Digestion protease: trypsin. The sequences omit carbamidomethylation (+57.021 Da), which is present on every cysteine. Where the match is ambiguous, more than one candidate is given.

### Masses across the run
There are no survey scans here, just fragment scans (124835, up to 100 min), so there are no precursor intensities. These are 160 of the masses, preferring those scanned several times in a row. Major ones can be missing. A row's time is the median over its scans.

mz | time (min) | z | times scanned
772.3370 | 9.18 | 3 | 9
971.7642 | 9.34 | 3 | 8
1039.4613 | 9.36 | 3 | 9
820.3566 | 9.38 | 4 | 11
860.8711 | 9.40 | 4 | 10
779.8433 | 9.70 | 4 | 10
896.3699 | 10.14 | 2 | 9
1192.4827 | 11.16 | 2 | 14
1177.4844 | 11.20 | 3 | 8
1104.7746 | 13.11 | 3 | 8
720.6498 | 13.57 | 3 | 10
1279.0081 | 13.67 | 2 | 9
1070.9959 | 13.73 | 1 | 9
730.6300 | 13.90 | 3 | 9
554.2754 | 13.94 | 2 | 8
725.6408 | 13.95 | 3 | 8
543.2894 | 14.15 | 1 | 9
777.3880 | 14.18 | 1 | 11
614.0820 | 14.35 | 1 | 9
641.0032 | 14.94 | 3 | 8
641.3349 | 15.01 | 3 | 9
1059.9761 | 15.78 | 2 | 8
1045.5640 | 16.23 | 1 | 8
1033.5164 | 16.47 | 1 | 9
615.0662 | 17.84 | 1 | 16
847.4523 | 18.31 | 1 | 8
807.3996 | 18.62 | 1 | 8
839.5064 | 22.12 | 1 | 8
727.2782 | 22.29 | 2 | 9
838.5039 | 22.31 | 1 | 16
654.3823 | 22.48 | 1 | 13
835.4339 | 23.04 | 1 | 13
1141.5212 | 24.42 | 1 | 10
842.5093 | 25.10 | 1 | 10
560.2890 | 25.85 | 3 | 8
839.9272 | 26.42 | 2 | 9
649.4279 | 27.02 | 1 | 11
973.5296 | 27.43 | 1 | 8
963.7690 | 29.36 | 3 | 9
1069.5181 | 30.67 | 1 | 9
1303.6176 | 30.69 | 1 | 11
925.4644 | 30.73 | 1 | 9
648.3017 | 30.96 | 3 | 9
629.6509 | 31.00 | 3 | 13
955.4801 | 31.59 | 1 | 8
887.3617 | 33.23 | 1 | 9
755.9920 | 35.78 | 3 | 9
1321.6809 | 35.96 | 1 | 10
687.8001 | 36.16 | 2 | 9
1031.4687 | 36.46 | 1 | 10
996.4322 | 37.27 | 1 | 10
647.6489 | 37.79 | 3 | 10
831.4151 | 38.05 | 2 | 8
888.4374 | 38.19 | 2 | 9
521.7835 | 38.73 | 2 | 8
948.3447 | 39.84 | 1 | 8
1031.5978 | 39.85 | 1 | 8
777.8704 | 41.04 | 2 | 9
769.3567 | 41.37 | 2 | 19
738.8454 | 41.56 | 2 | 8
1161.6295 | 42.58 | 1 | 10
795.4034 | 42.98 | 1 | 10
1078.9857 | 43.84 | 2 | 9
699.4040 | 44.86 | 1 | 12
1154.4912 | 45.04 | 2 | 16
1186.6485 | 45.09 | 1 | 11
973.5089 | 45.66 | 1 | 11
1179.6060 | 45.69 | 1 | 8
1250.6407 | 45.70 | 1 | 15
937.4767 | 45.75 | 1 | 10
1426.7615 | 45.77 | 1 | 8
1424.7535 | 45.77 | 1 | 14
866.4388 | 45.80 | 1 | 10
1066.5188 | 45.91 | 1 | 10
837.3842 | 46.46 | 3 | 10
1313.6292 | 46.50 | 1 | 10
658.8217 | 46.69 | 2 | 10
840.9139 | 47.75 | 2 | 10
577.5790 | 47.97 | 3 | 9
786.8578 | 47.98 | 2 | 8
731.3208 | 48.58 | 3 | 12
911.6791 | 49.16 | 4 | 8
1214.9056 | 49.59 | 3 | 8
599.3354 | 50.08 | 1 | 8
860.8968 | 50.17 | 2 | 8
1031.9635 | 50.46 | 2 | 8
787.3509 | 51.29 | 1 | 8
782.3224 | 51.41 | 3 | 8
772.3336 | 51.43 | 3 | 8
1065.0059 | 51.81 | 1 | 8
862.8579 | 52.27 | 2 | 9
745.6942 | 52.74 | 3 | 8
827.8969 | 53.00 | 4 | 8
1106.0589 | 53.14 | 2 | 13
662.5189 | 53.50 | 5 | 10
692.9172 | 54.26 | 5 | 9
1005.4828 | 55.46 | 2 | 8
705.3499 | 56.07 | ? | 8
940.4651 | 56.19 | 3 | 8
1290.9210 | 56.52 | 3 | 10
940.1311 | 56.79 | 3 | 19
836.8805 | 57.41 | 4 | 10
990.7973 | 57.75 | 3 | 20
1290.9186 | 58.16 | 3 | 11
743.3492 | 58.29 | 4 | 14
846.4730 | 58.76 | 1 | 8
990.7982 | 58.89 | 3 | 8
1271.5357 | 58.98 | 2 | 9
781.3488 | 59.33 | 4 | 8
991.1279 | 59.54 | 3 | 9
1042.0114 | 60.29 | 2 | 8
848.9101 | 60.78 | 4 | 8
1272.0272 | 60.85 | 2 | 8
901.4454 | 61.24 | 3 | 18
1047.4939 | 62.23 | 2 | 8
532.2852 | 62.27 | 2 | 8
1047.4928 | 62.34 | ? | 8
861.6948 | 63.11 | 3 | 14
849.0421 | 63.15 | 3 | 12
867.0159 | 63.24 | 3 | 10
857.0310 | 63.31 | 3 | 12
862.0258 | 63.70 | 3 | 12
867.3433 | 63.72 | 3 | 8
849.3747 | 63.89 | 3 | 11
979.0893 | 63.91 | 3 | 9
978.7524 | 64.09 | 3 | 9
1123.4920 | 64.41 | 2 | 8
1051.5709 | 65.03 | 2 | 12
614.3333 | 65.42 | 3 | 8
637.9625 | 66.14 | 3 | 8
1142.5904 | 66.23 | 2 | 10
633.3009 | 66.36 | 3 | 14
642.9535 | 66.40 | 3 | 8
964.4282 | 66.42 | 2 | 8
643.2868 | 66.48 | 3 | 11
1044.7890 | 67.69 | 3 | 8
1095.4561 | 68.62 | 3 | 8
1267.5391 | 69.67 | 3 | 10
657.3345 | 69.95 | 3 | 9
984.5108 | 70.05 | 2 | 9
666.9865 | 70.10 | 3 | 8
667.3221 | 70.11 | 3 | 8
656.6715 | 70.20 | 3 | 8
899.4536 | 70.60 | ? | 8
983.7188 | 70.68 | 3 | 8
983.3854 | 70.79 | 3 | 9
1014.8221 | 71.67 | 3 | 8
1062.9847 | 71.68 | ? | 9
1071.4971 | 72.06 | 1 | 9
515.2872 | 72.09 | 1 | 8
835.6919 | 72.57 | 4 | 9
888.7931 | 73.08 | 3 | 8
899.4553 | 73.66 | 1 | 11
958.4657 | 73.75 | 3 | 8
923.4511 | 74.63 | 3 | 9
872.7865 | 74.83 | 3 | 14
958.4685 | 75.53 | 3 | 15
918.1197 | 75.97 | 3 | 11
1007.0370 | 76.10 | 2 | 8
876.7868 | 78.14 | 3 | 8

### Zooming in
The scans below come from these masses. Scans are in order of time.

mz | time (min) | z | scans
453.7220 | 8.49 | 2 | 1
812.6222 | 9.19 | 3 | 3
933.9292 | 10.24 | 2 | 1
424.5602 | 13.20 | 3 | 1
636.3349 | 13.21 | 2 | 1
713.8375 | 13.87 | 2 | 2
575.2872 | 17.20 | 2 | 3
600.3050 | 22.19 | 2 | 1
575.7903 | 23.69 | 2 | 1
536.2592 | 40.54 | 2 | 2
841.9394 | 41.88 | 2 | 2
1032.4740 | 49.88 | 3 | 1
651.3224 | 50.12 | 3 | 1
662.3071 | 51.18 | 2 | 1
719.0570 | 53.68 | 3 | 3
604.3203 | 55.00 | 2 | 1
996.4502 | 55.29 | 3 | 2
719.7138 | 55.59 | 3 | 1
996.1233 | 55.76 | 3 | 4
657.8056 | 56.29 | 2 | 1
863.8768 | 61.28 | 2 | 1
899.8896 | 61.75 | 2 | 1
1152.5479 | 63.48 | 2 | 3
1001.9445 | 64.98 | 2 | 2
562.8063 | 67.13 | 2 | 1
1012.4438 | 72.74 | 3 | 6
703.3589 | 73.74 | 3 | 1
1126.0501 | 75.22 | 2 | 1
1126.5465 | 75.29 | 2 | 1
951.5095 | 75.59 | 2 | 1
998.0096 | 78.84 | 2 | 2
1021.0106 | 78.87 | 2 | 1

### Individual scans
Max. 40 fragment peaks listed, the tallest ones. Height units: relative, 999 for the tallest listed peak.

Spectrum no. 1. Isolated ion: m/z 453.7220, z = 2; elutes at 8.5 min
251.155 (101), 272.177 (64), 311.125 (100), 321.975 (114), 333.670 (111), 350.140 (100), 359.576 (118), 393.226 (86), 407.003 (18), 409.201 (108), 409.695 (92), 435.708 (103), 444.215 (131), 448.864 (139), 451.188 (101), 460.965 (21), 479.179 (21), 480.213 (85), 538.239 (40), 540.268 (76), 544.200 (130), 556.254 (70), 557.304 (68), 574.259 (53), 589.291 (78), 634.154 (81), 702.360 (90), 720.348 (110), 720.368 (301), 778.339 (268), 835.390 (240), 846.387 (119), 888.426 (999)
Explained peaks: 557.30 -> y4, 720.37 -> y5 +Y, 835.39 -> y6 +D, 350.14 -> b3 +ADY, 479.18 -> b4 +E, 540.27 -> y4-NH3, 702.36 -> y5-H2O, 409.20 -> y6-H2O 2+, 409.70 -> y6-NH3 2+, 574.26 -> int(YEKH[Oxidation])
Proposed sequence: ADYEKH[Oxidation]K [more likely than not]

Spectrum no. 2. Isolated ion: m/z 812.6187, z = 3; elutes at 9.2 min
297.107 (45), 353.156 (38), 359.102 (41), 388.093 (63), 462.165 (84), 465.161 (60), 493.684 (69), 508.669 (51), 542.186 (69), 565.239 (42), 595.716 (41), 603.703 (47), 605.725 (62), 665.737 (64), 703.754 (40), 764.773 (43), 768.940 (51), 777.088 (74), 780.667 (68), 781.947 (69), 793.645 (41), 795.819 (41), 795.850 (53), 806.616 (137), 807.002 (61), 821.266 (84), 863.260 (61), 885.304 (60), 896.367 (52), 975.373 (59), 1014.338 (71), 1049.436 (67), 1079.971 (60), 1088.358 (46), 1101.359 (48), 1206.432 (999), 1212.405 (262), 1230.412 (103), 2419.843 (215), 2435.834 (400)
Explained peaks: 821.27 -> y8, 1206.43 -> y13, 353.16 -> b3 +HQS, 565.24 -> b5 +PD, 885.30 -> b7 +CC, 1014.34 -> b8 +E, 1101.36 -> b9 +S, 1230.41 -> b10 +E, 764.77 -> b14 2+, 542.19 -> b9-H2O 2+, 1212.41 -> b10-H2O, 806.62 -> parent-H2O 3+, 2435.83 -> parent
Proposed sequence: HQSPDCCESEPSGGSGCCHSSGG [highly likely]

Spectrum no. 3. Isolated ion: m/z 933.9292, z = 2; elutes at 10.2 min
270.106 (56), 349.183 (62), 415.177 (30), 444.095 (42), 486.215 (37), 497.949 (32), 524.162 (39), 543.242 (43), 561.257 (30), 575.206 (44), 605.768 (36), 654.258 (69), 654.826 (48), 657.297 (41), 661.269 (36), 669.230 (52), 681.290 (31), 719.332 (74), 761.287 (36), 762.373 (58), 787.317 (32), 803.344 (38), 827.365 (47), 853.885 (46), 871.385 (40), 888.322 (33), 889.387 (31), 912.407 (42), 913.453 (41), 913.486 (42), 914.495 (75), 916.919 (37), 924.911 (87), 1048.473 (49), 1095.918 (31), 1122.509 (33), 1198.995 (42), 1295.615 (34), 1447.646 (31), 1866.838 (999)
Explained peaks: 349.18 -> y3 +SSR, 561.26 -> y5 +PD, 719.33 -> y7 +SA, 1122.51 -> y12, 415.18 -> b4, 486.22 -> b5 +A, 889.39 -> b10, 543.24 -> y5-H2O, 803.34 -> y8-NH3, 1048.47 -> y11-NH3, 871.39 -> b10-H2O, 924.91 -> parent-H2O 2+
Proposed sequence: TPDTASTAGSASTSAPDSSR [highly likely]

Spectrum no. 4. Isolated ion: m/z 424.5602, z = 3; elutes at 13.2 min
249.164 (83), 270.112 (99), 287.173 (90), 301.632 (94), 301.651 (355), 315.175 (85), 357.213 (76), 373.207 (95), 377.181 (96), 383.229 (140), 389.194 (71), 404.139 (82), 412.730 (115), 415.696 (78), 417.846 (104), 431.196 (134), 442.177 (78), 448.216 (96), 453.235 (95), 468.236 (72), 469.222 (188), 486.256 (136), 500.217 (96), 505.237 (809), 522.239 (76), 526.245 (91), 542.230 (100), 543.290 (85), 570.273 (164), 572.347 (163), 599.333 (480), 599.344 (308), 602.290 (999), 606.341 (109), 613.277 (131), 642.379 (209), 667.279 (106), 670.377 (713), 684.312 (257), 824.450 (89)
Explained peaks: 377.18 -> y3 +SDR, 448.22 -> y4 +A, 505.24 -> y5 +G, 602.29 -> y6 +P, 301.65 -> y6 2+, 357.21 -> b3 +KEV, 486.26 -> b4 +E, 599.34 -> b5 +L, 670.38 -> b6 +A, 824.45 -> b8 +PG, 412.73 -> b8 2+, 642.38 -> a6
Proposed sequence: KEVELAPGASDR [almost certain]

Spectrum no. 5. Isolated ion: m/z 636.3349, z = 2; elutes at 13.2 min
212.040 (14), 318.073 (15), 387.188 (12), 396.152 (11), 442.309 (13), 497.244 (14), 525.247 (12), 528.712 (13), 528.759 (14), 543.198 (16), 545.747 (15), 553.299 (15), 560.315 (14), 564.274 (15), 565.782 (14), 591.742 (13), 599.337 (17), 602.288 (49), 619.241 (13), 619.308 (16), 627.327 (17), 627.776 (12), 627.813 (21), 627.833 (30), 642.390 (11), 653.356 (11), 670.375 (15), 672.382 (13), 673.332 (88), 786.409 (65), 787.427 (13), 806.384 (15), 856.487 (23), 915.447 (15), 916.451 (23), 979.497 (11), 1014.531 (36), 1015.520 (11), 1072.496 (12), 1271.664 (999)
The same neutral mass as scan 4, in a different charge state and at about the same time. Recurring here: scan 4's b5, b6 and y6.
Explained peaks: 602.29 -> y6, 673.33 -> y7 +A, 786.41 -> y8 +L, 915.45 -> y9 +E, 1014.53 -> y10 +V, 599.34 -> b5, 670.38 -> b6 +A, 653.36 -> b6-NH3, 627.33 -> parent-H2O 2+, 627.81 -> parent-NH3 2+, 1271.66 -> parent
Proposed sequence: KEVELAPGASDR [highly likely]

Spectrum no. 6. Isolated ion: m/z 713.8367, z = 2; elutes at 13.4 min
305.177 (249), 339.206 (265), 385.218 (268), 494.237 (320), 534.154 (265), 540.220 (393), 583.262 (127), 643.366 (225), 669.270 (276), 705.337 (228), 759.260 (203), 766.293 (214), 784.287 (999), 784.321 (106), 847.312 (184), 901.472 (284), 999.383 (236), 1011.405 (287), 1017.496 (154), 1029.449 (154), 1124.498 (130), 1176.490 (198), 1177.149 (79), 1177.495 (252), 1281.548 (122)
Explained peaks: 305.18 -> y3 +ASK, 643.37 -> y6 +PQL, 540.22 -> b4, 669.27 -> b5 +E, 784.29 -> b6 +D, 766.29 -> b6-H2O, 1176.49 -> b10-NH3, 1177.50 -> b10-NH3 iso1
Proposed sequence: HLCEEDPQLASK [highly likely]

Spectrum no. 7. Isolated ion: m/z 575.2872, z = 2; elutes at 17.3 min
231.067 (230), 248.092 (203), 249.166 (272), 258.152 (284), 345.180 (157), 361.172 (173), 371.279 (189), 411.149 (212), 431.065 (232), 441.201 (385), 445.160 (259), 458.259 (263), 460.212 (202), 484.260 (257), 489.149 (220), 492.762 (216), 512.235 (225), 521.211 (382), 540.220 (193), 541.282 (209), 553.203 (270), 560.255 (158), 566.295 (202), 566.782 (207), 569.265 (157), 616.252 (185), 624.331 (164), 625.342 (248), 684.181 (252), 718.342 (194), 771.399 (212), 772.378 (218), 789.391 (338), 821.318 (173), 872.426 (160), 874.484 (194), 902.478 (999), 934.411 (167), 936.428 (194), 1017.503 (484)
Explained peaks: 248.09 -> y2 +DN, 361.17 -> y3 +I, 345.18 -> b3 +SKE, 458.26 -> b4 +L, 789.39 -> b7 +TTE, 902.48 -> b8 +I, 1017.50 -> b9 +D, 771.40 -> b7-H2O, 772.38 -> b7-NH3, 874.48 -> a8, 566.78 -> parent-NH3 2+
Proposed sequence: SKELTTEIDN [almost certain]

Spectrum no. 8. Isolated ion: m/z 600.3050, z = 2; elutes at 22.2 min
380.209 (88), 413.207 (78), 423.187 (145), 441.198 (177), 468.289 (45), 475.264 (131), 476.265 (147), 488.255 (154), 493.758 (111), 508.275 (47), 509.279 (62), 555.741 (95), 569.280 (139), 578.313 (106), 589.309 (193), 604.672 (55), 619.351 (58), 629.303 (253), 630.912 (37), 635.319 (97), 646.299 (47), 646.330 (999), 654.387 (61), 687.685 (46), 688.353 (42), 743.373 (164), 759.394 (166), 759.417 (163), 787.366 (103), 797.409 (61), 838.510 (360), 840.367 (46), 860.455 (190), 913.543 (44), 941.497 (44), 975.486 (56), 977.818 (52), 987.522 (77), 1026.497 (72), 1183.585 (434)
Explained peaks: 475.26 -> y4, 589.31 -> y5 +N, 646.33 -> y6 +G, 759.42 -> y7 +L, 380.21 -> y7 2+, 860.46 -> y8 +T, 975.49 -> y9 +D, 488.26 -> y9 2+, 441.20 -> b4, 840.37 -> b8, 629.30 -> y6-NH3, 423.19 -> b4-H2O, 413.21 -> a4
Proposed sequence: [Gln->pyro-Glu]-QLDTLGNDKGR [almost certain]

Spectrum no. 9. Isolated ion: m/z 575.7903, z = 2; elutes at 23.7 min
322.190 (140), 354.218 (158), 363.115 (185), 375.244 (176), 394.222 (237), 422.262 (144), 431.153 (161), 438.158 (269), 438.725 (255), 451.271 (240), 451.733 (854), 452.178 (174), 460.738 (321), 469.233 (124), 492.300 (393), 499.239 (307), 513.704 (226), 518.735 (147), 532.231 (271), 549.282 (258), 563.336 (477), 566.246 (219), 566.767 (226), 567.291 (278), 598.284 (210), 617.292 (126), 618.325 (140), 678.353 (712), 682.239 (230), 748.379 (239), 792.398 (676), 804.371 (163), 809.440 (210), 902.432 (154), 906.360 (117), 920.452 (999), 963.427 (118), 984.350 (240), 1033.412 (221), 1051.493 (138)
Explained peaks: 322.19 -> y2 +FR, 492.30 -> y4 +AV, 563.34 -> y5 +A, 678.35 -> y6 +N[Deamidated], 792.40 -> y7 +N, 920.45 -> y8 +Q, 460.74 -> y8 2+, 1051.49 -> y9 +M
Proposed sequence: VMQNN[Deamidated]AAVFR [almost certain]

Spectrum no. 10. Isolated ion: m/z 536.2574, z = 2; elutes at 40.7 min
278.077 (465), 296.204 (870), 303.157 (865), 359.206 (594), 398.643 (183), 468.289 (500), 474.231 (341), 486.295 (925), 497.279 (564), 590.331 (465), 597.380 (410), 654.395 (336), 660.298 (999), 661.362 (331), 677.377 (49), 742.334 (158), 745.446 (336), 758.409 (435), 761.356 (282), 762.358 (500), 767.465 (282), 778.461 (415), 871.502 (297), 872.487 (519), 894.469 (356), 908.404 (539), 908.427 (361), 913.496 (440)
Explained peaks: 359.21 -> y3 +PSR, 474.23 -> y4 +D, 660.30 -> y5 +W, 761.36 -> y6 +T, 908.43 -> y7 +F
Proposed sequence: YFTWDPSR [highly likely]

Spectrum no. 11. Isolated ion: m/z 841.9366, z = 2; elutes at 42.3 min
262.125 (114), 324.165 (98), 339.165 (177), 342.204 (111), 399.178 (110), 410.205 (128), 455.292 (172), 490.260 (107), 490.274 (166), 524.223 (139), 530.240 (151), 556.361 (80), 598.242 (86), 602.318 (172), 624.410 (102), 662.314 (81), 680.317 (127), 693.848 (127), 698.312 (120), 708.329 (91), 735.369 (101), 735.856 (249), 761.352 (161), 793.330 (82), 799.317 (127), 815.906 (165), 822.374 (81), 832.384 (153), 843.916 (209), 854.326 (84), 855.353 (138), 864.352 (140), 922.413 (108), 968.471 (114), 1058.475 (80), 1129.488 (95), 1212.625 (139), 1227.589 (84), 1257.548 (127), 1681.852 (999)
Explained peaks: 490.26 -> y4, 662.31 -> y6 +GD, 1058.48 -> y9 +QHM, 1129.49 -> y10 +A, 735.86 -> y13 2+ +LEV, 455.29 -> b4
Proposed sequence: LVLEVAQHMGDN[Deamidated]TVR [more likely than not]

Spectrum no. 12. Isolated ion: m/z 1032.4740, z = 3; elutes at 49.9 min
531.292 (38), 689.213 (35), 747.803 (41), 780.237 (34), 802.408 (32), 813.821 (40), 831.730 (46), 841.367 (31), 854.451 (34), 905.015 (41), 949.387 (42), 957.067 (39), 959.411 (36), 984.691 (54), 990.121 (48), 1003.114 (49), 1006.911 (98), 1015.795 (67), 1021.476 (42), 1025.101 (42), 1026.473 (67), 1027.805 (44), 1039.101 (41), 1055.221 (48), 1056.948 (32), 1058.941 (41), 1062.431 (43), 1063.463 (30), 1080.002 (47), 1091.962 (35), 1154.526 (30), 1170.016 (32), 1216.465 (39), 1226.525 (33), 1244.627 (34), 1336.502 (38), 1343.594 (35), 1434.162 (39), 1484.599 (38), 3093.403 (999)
Explained peaks: 747.80 -> y14 2+, 949.39 -> y17 2+ +CSR, 1006.91 -> y18 2+ +D, 1170.02 -> y21 2+ +NLV, 1026.47 -> parent-H2O 3+
Proposed sequence: LVSLSEQNLVDCSRPQGNQGCN[Deamidated]GGFMAR [about even] or LVSLSEQNLVDCSRPQGN[Deamidated]QGCNGGFMAR [less likely]

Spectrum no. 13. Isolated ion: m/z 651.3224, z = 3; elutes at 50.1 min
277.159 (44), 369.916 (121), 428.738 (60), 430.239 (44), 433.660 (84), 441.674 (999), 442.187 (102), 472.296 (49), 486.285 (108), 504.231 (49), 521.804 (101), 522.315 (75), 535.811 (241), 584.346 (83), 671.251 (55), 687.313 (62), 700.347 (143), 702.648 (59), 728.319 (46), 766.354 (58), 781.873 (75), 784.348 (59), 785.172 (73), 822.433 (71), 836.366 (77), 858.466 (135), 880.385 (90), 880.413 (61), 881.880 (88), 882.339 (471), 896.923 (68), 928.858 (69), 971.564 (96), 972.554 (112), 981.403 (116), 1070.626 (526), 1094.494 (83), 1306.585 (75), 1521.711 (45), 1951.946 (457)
Explained peaks: 971.56 -> y8, 486.29 -> y8 2+, 1070.63 -> y9 +V, 535.81 -> y9 2+, 781.87 -> y13 2+, 277.16 -> b2 +YL, 882.34 -> b7, 981.40 -> b8 +V
Proposed sequence: YLLDCGCVFVGHDLRK [highly likely]

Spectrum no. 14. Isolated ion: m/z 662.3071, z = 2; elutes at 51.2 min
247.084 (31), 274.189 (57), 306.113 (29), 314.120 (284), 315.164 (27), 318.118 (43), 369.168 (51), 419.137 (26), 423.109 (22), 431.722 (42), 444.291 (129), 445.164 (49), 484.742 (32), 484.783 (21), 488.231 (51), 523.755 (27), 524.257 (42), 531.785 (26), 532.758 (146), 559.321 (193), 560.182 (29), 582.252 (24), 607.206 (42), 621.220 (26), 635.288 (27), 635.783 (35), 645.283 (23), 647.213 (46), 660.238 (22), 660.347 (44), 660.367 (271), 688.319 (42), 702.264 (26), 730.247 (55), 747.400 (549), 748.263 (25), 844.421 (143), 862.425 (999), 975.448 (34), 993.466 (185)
Explained peaks: 274.19 -> y2 +VR, 444.29 -> y4 +GL, 559.32 -> y5 +D, 660.37 -> y6 +T, 747.40 -> y7 +S, 862.43 -> y8 +D, 431.72 -> y8 2+, 993.47 -> y9 +M, 532.76 -> y10 2+ +A, 844.42 -> y8-H2O, 975.45 -> y9-H2O, 488.23 -> y9-H2O 2+, 523.76 -> y10-H2O 2+
Proposed sequence: CVAMDSTDGLVR [almost certain]

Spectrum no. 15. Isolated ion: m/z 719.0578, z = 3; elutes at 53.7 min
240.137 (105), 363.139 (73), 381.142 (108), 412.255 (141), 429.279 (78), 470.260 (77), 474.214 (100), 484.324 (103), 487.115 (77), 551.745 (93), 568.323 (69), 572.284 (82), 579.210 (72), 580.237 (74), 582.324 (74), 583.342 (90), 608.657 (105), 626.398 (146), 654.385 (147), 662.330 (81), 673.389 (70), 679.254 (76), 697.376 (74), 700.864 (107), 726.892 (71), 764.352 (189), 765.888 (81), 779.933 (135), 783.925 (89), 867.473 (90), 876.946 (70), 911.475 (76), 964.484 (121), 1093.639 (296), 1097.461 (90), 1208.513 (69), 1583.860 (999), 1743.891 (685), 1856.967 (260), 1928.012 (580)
Explained peaks: 484.32 -> y4, 626.40 -> y6 +AA, 1093.64 -> y10, 1583.86 -> y15, 1743.89 -> y16 +C, 1856.97 -> y17 +L, 1928.01 -> y18 +A, 412.26 -> b4, 572.28 -> b5 +C, 700.86 -> b13 2+, 783.93 -> y15-NH3 2+, 876.95 -> b17-H2O 2+
Proposed sequence: NLALCPANHAPLQEAAVIPR [highly likely]

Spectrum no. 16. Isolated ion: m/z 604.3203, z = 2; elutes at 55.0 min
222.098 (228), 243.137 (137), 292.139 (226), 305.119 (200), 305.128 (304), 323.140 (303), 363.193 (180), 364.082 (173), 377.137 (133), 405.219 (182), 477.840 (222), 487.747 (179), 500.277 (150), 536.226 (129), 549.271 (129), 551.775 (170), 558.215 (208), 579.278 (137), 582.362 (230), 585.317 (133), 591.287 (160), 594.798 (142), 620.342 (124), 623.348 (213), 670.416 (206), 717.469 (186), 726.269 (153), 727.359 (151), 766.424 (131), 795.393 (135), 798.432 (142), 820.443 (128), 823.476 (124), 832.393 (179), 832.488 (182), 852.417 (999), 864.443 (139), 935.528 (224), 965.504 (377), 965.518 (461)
Explained peaks: 795.39 -> y7, 852.42 -> y8 +G, 965.50 -> y9 +L, 243.14 -> b2 +EL, 500.28 -> b5 +LGS
Proposed sequence: ELLGSFDASLR [highly likely]

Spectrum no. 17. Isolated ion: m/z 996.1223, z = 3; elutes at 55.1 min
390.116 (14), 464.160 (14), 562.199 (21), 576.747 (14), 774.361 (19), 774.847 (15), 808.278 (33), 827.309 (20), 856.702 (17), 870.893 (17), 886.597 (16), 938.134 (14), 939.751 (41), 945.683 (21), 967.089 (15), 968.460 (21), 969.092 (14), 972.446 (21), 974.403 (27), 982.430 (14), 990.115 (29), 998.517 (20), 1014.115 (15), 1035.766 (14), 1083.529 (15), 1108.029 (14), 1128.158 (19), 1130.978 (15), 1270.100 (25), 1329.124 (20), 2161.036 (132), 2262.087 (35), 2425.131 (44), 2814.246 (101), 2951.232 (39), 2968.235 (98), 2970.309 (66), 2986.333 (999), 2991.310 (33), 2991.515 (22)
Explained peaks: 774.36 -> y12 2+, 968.46 -> y15 2+ +FQL, 2161.04 -> y17 +PQ, 2262.09 -> y18 +T, 2425.13 -> y19 +Y, 1270.10 -> y20 2+ +N, 2814.25 -> y22 +CN[Deamidated], 562.20 -> b5, 990.12 -> parent-H2O 3+, 2986.33 -> parent
Proposed sequence: ATCN[Deamidated]NYTPQFQLRPSYSSCFPQYR [about even] or ATCNNYTPQFQLRPSYSSCFPQYR isolated at M+1 [less likely]

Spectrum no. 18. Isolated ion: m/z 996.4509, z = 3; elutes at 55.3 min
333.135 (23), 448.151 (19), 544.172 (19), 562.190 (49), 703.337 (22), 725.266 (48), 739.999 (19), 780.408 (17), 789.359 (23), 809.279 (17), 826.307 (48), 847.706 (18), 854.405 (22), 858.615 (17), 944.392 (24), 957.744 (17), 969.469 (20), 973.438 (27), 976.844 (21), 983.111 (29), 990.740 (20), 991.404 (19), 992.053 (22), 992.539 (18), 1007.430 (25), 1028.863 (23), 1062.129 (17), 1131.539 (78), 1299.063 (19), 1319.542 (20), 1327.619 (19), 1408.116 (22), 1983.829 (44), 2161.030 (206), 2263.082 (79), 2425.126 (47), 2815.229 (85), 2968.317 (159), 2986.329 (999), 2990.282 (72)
Explained peaks: 2161.03 -> y17, 1131.54 -> y18 2+ +T, 2425.13 -> y19 +Y, 1327.62 -> y21 2+ +N[Deamidated]N, 448.15 -> b4, 562.19 -> b5 +N, 725.27 -> b6 +Y, 826.31 -> b7 +T, 544.17 -> b5-H2O, 809.28 -> b7-NH3, 789.36 -> b13-H2O 2+, 2986.33 -> parent
Proposed sequence: ATCN[Deamidated]NYTPQFQLRPSYSSCFPQYR isolated at M+1 [about even]

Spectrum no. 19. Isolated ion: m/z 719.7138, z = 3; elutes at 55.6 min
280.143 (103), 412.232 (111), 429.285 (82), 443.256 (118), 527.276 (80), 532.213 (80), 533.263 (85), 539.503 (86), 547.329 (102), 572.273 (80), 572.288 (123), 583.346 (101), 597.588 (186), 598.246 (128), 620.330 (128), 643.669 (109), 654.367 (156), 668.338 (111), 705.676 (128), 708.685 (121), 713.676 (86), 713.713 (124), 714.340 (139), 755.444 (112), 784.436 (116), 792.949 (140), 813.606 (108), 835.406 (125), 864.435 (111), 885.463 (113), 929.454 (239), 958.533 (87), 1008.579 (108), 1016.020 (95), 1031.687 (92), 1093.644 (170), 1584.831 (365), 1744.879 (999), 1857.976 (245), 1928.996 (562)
Explained peaks: -
Proposed sequence: none found

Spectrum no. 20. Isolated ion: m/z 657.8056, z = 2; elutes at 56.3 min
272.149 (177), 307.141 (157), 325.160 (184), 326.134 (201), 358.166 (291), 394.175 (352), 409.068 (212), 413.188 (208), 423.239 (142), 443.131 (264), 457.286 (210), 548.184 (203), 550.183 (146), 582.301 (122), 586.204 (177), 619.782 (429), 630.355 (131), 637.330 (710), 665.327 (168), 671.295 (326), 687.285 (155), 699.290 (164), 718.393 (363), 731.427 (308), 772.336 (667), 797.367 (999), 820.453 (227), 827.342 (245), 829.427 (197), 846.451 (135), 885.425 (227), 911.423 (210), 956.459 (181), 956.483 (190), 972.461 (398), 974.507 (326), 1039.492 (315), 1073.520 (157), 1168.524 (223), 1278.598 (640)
Explained peaks: -
Proposed sequence: unassigned

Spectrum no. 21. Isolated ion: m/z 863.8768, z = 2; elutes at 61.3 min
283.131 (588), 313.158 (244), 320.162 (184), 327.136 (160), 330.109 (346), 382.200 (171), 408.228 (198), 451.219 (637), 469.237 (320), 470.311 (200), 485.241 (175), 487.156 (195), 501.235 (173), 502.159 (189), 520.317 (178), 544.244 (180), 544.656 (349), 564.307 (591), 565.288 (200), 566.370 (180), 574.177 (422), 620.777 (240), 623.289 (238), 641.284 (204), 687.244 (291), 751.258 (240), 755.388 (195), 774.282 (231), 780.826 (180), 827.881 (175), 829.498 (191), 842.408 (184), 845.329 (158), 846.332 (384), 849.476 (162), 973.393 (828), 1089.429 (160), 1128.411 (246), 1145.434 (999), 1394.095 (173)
Explained peaks: -
Proposed sequence: no confident match

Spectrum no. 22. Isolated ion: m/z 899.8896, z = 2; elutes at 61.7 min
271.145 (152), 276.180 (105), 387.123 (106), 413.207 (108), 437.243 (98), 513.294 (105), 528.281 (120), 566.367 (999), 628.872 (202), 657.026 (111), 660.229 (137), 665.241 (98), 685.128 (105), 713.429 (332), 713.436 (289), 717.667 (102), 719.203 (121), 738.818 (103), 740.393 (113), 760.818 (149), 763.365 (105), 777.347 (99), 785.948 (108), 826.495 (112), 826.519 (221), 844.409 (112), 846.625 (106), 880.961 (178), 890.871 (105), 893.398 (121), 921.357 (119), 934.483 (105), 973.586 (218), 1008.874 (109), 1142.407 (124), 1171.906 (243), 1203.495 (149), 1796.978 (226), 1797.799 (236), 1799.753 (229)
Explained peaks: -
Proposed sequence: no peptide assigned

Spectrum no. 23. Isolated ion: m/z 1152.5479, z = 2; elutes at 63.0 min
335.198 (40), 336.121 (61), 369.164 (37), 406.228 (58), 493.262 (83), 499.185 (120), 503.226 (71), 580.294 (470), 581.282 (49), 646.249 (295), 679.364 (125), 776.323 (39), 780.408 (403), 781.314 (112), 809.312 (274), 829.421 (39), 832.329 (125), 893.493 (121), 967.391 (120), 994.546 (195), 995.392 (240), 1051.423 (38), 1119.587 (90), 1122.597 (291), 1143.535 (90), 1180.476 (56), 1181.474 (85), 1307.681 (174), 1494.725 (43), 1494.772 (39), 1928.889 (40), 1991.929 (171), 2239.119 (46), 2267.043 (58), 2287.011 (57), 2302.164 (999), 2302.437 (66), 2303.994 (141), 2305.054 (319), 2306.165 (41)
Explained peaks: 335.20 -> y3 +STK, 994.55 -> y8, 1180.48 -> b10, 1143.54 -> parent-NH3 2+, 1181.47 -> b10 iso1
Proposed sequence: RQNGTEDESYEYRPRSSTK isolated at M+1 [about even] or RQN[Deamidated]GTEDESYEYRPRSSTK [less likely]

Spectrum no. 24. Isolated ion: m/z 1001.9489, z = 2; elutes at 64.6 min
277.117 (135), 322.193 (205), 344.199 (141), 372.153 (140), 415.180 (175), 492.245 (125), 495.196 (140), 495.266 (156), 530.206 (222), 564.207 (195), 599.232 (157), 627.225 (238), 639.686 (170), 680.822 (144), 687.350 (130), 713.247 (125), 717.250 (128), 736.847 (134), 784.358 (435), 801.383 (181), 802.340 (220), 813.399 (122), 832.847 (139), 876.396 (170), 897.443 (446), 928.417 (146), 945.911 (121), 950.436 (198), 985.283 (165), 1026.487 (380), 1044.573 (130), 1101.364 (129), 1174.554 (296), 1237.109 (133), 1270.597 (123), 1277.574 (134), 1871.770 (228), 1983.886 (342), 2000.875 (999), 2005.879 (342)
Explained peaks: 784.36 -> y7, 897.44 -> y8 +I, 1026.49 -> y9 +E, 415.18 -> b4, 530.21 -> b5 +D, 1871.77 -> b16, 627.23 -> b6-NH3
Proposed sequence: LGDEDNWFEINQHTGDL [highly likely]

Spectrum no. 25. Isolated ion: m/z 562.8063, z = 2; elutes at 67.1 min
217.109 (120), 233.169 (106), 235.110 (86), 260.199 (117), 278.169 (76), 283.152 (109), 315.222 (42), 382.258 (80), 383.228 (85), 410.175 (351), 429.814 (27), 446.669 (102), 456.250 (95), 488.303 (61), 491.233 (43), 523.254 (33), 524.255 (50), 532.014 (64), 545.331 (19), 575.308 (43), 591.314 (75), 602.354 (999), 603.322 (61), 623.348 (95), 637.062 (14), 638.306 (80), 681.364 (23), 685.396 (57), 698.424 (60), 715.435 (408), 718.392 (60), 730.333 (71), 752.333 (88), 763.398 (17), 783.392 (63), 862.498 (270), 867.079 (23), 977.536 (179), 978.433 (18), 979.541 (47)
Explained peaks: 260.20 -> y2 +IK, 488.30 -> y4 +DI, 545.33 -> y5 +G, 602.35 -> y6 +G, 715.44 -> y7 +L, 862.50 -> y8 +F, 977.54 -> y9 +D, 410.18 -> b3 +FDF, 523.25 -> b4 +L, 752.33 -> b7 +GGD, 235.11 -> a2
Proposed sequence: FDFLGGDIIK [almost certain]

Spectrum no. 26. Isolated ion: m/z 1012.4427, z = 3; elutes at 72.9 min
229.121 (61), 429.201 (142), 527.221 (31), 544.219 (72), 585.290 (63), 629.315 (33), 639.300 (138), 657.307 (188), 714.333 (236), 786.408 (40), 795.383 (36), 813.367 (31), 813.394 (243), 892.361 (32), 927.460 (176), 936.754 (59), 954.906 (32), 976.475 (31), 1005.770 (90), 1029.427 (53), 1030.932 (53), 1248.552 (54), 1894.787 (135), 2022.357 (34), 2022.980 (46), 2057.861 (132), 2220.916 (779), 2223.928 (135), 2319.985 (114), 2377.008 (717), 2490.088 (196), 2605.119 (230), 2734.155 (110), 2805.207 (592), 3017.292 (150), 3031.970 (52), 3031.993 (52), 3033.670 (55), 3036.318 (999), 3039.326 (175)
Explained peaks: -
Proposed sequence: not identified

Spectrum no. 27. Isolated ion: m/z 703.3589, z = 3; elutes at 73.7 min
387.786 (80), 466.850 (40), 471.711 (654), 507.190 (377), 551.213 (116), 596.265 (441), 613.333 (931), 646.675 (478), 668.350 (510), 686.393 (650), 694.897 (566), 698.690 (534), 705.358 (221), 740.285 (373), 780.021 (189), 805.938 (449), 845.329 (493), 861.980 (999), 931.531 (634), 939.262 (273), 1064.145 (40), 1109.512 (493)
Explained peaks: -
Proposed sequence: unidentified

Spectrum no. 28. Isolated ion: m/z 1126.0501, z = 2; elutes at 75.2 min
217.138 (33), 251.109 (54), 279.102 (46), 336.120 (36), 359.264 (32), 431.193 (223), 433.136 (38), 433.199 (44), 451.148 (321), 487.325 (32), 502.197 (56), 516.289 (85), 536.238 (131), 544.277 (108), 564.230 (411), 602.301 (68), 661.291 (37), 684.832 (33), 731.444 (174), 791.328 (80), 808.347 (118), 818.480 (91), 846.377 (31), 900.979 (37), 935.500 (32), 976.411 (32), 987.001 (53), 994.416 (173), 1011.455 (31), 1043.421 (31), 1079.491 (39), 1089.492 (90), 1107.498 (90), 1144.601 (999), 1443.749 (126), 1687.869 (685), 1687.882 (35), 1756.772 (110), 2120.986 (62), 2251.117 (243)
Explained peaks: 359.26 -> y3 +IVK, 487.33 -> y4 +Q, 731.44 -> y6 +PF, 818.48 -> y7 +S, 1144.60 -> y10 +PND, 1443.75 -> y13 +ADI, 1687.87 -> y15 +PF, 900.98 -> y16 2+ +L, 987.00 -> y18 2+ +GD, 279.10 -> b2 +DY, 336.12 -> b3 +G, 451.15 -> b4 +D, 564.23 -> b5 +L, 661.29 -> b6 +P, 808.35 -> b7 +F, 994.42 -> b9 +AD, 1107.50 -> b10 +I, 433.14 -> b4-H2O, 976.41 -> b9-H2O, 1089.49 -> b10-H2O, 536.24 -> a5, 431.19 -> int(PFAD), 544.28 -> int(PFADI)
Proposed sequence: DYGDLPFADIPNDSPFQIVK [almost certain]

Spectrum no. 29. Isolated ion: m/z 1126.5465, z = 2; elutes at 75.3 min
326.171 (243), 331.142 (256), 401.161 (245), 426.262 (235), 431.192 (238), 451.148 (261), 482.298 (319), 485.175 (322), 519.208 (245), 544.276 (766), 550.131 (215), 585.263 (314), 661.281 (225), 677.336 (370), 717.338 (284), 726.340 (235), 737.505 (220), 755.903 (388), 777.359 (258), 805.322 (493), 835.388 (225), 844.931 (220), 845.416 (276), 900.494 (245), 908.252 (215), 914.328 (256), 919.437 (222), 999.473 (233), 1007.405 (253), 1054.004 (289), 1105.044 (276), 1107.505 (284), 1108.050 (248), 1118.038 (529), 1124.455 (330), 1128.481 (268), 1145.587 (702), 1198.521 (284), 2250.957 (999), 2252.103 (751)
Explained peaks: 1145.59 -> y10, 844.93 -> y15 2+, 451.15 -> b4, 661.28 -> b6 +LP, 1107.51 -> b10, 1118.04 -> parent-NH3 2+
Proposed sequence: DYGDLPFADIPN[Deamidated]DSPFQIVK [less likely] or DYGDLPFADIPNDSPFQ[Deamidated]IVK [less likely]

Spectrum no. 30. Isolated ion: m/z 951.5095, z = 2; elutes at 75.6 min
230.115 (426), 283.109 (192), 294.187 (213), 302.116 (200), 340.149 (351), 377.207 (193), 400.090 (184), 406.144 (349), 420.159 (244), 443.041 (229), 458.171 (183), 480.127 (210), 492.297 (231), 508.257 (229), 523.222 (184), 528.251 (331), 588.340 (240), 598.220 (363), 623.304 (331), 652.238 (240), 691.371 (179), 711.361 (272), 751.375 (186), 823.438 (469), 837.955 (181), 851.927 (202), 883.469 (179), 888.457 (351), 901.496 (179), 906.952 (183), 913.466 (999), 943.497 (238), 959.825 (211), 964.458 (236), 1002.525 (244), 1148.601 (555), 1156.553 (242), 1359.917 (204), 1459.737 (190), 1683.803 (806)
Explained peaks: 888.46 -> y8, 1148.60 -> y10 +FI, 230.12 -> b2 +TQ, 528.25 -> b5 +NPS, 623.30 -> b6-H2O, 883.47 -> b8-H2O
Proposed sequence: TQNPSIIFIDEIDAIGR [highly likely]

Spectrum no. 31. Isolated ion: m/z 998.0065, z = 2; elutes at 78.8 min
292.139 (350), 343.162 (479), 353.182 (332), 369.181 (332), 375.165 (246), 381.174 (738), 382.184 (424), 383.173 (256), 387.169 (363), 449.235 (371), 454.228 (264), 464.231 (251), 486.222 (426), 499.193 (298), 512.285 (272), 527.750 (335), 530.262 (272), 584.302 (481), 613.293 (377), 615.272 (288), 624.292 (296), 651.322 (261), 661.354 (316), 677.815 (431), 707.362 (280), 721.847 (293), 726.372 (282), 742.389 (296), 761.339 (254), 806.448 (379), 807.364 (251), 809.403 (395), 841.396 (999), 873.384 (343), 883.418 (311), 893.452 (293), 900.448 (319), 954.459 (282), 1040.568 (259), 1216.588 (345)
Explained peaks: 381.17 -> y3 +YQA, 343.16 -> b3 +LDN, 584.30 -> b5 +LQ, 841.40 -> b7 +QE, 1216.59 -> b10 +IDF, 449.24 -> int(TALY)
Proposed sequence: LDNLQQEIDFLTALYQA [more likely than not]

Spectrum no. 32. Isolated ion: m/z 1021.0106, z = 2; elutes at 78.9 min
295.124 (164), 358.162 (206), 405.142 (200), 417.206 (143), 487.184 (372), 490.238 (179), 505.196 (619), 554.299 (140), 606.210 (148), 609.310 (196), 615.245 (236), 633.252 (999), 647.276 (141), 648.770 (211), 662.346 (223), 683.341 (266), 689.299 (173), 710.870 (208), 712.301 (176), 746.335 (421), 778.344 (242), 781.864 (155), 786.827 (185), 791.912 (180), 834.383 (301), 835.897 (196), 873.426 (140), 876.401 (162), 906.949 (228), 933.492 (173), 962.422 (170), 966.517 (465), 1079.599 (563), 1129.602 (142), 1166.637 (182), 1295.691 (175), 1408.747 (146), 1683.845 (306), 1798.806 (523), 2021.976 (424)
Explained peaks: 966.52 -> y8, 1079.60 -> y9 +L, 1166.64 -> y10 +S, 1295.69 -> y11 +E, 1408.75 -> y12 +I, 1683.85 -> y14 +M[Oxidation]Q, 906.95 -> y15 2+ +E, 358.16 -> b3 +DLE, 505.20 -> b4 +M[Oxidation], 633.25 -> b5 +Q, 746.34 -> b6 +I, 962.42 -> b8 +ES, 487.18 -> b4-H2O, 615.25 -> b5-H2O, 405.14 -> int(EM[Oxidation]Q)
Proposed sequence: DLEM[Oxidation]QIESLTEELAYLK [almost certain]

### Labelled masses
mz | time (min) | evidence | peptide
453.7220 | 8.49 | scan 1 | ADYEKH[Oxidation]K (uncertain)
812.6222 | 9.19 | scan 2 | HQSPDCCESEPSGGSGCCHSSGG
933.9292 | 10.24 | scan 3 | TPDTASTAGSASTSAPDSSR
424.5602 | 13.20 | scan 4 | KEVELAPGASDR
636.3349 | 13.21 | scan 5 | KEVELAPGASDR
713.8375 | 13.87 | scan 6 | HLCEEDPQLASK
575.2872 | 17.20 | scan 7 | SKELTTEIDN
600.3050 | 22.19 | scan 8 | [Gln->pyro-Glu]-QLDTLGNDKGR
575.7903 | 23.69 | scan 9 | VMQNN[Deamidated]AAVFR
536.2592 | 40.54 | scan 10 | YFTWDPSR
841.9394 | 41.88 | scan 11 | LVLEVAQHMGDN[Deamidated]TVR (uncertain)
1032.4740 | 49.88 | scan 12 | LVSLSEQNLVDCSRPQGNQGCN[Deamidated]GGFMAR (only a guess)
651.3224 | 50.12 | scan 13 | YLLDCGCVFVGHDLRK
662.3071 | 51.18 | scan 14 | CVAMDSTDGLVR
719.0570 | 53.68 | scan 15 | NLALCPANHAPLQEAAVIPR
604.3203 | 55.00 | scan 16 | ELLGSFDASLR
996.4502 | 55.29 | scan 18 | ATCN[Deamidated]NYTPQFQLRPSYSSCFPQYR isolated at M+1 (uncertain)
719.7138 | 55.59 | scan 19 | not assigned
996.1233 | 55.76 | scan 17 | ATCN[Deamidated]NYTPQFQLRPSYSSCFPQYR (uncertain)
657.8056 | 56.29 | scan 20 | not assigned
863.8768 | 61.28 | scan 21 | not assigned
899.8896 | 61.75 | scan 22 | not assigned
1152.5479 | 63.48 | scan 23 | RQNGTEDESYEYRPRSSTK isolated at M+1 (only a guess)
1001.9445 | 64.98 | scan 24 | LGDEDNWFEINQHTGDL
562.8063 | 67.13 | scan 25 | FDFLGGDIIK
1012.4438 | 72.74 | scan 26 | not assigned
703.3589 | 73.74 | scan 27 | not assigned
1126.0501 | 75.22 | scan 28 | DYGDLPFADIPNDSPFQIVK
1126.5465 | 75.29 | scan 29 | DYGDLPFADIPN[Deamidated]DSPFQIVK (only a guess)
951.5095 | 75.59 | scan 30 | TQNPSIIFIDEIDAIGR
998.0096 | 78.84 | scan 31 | LDNLQQEIDFLTALYQA (uncertain)
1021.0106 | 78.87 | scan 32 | DLEM[Oxidation]QIESLTEELAYLK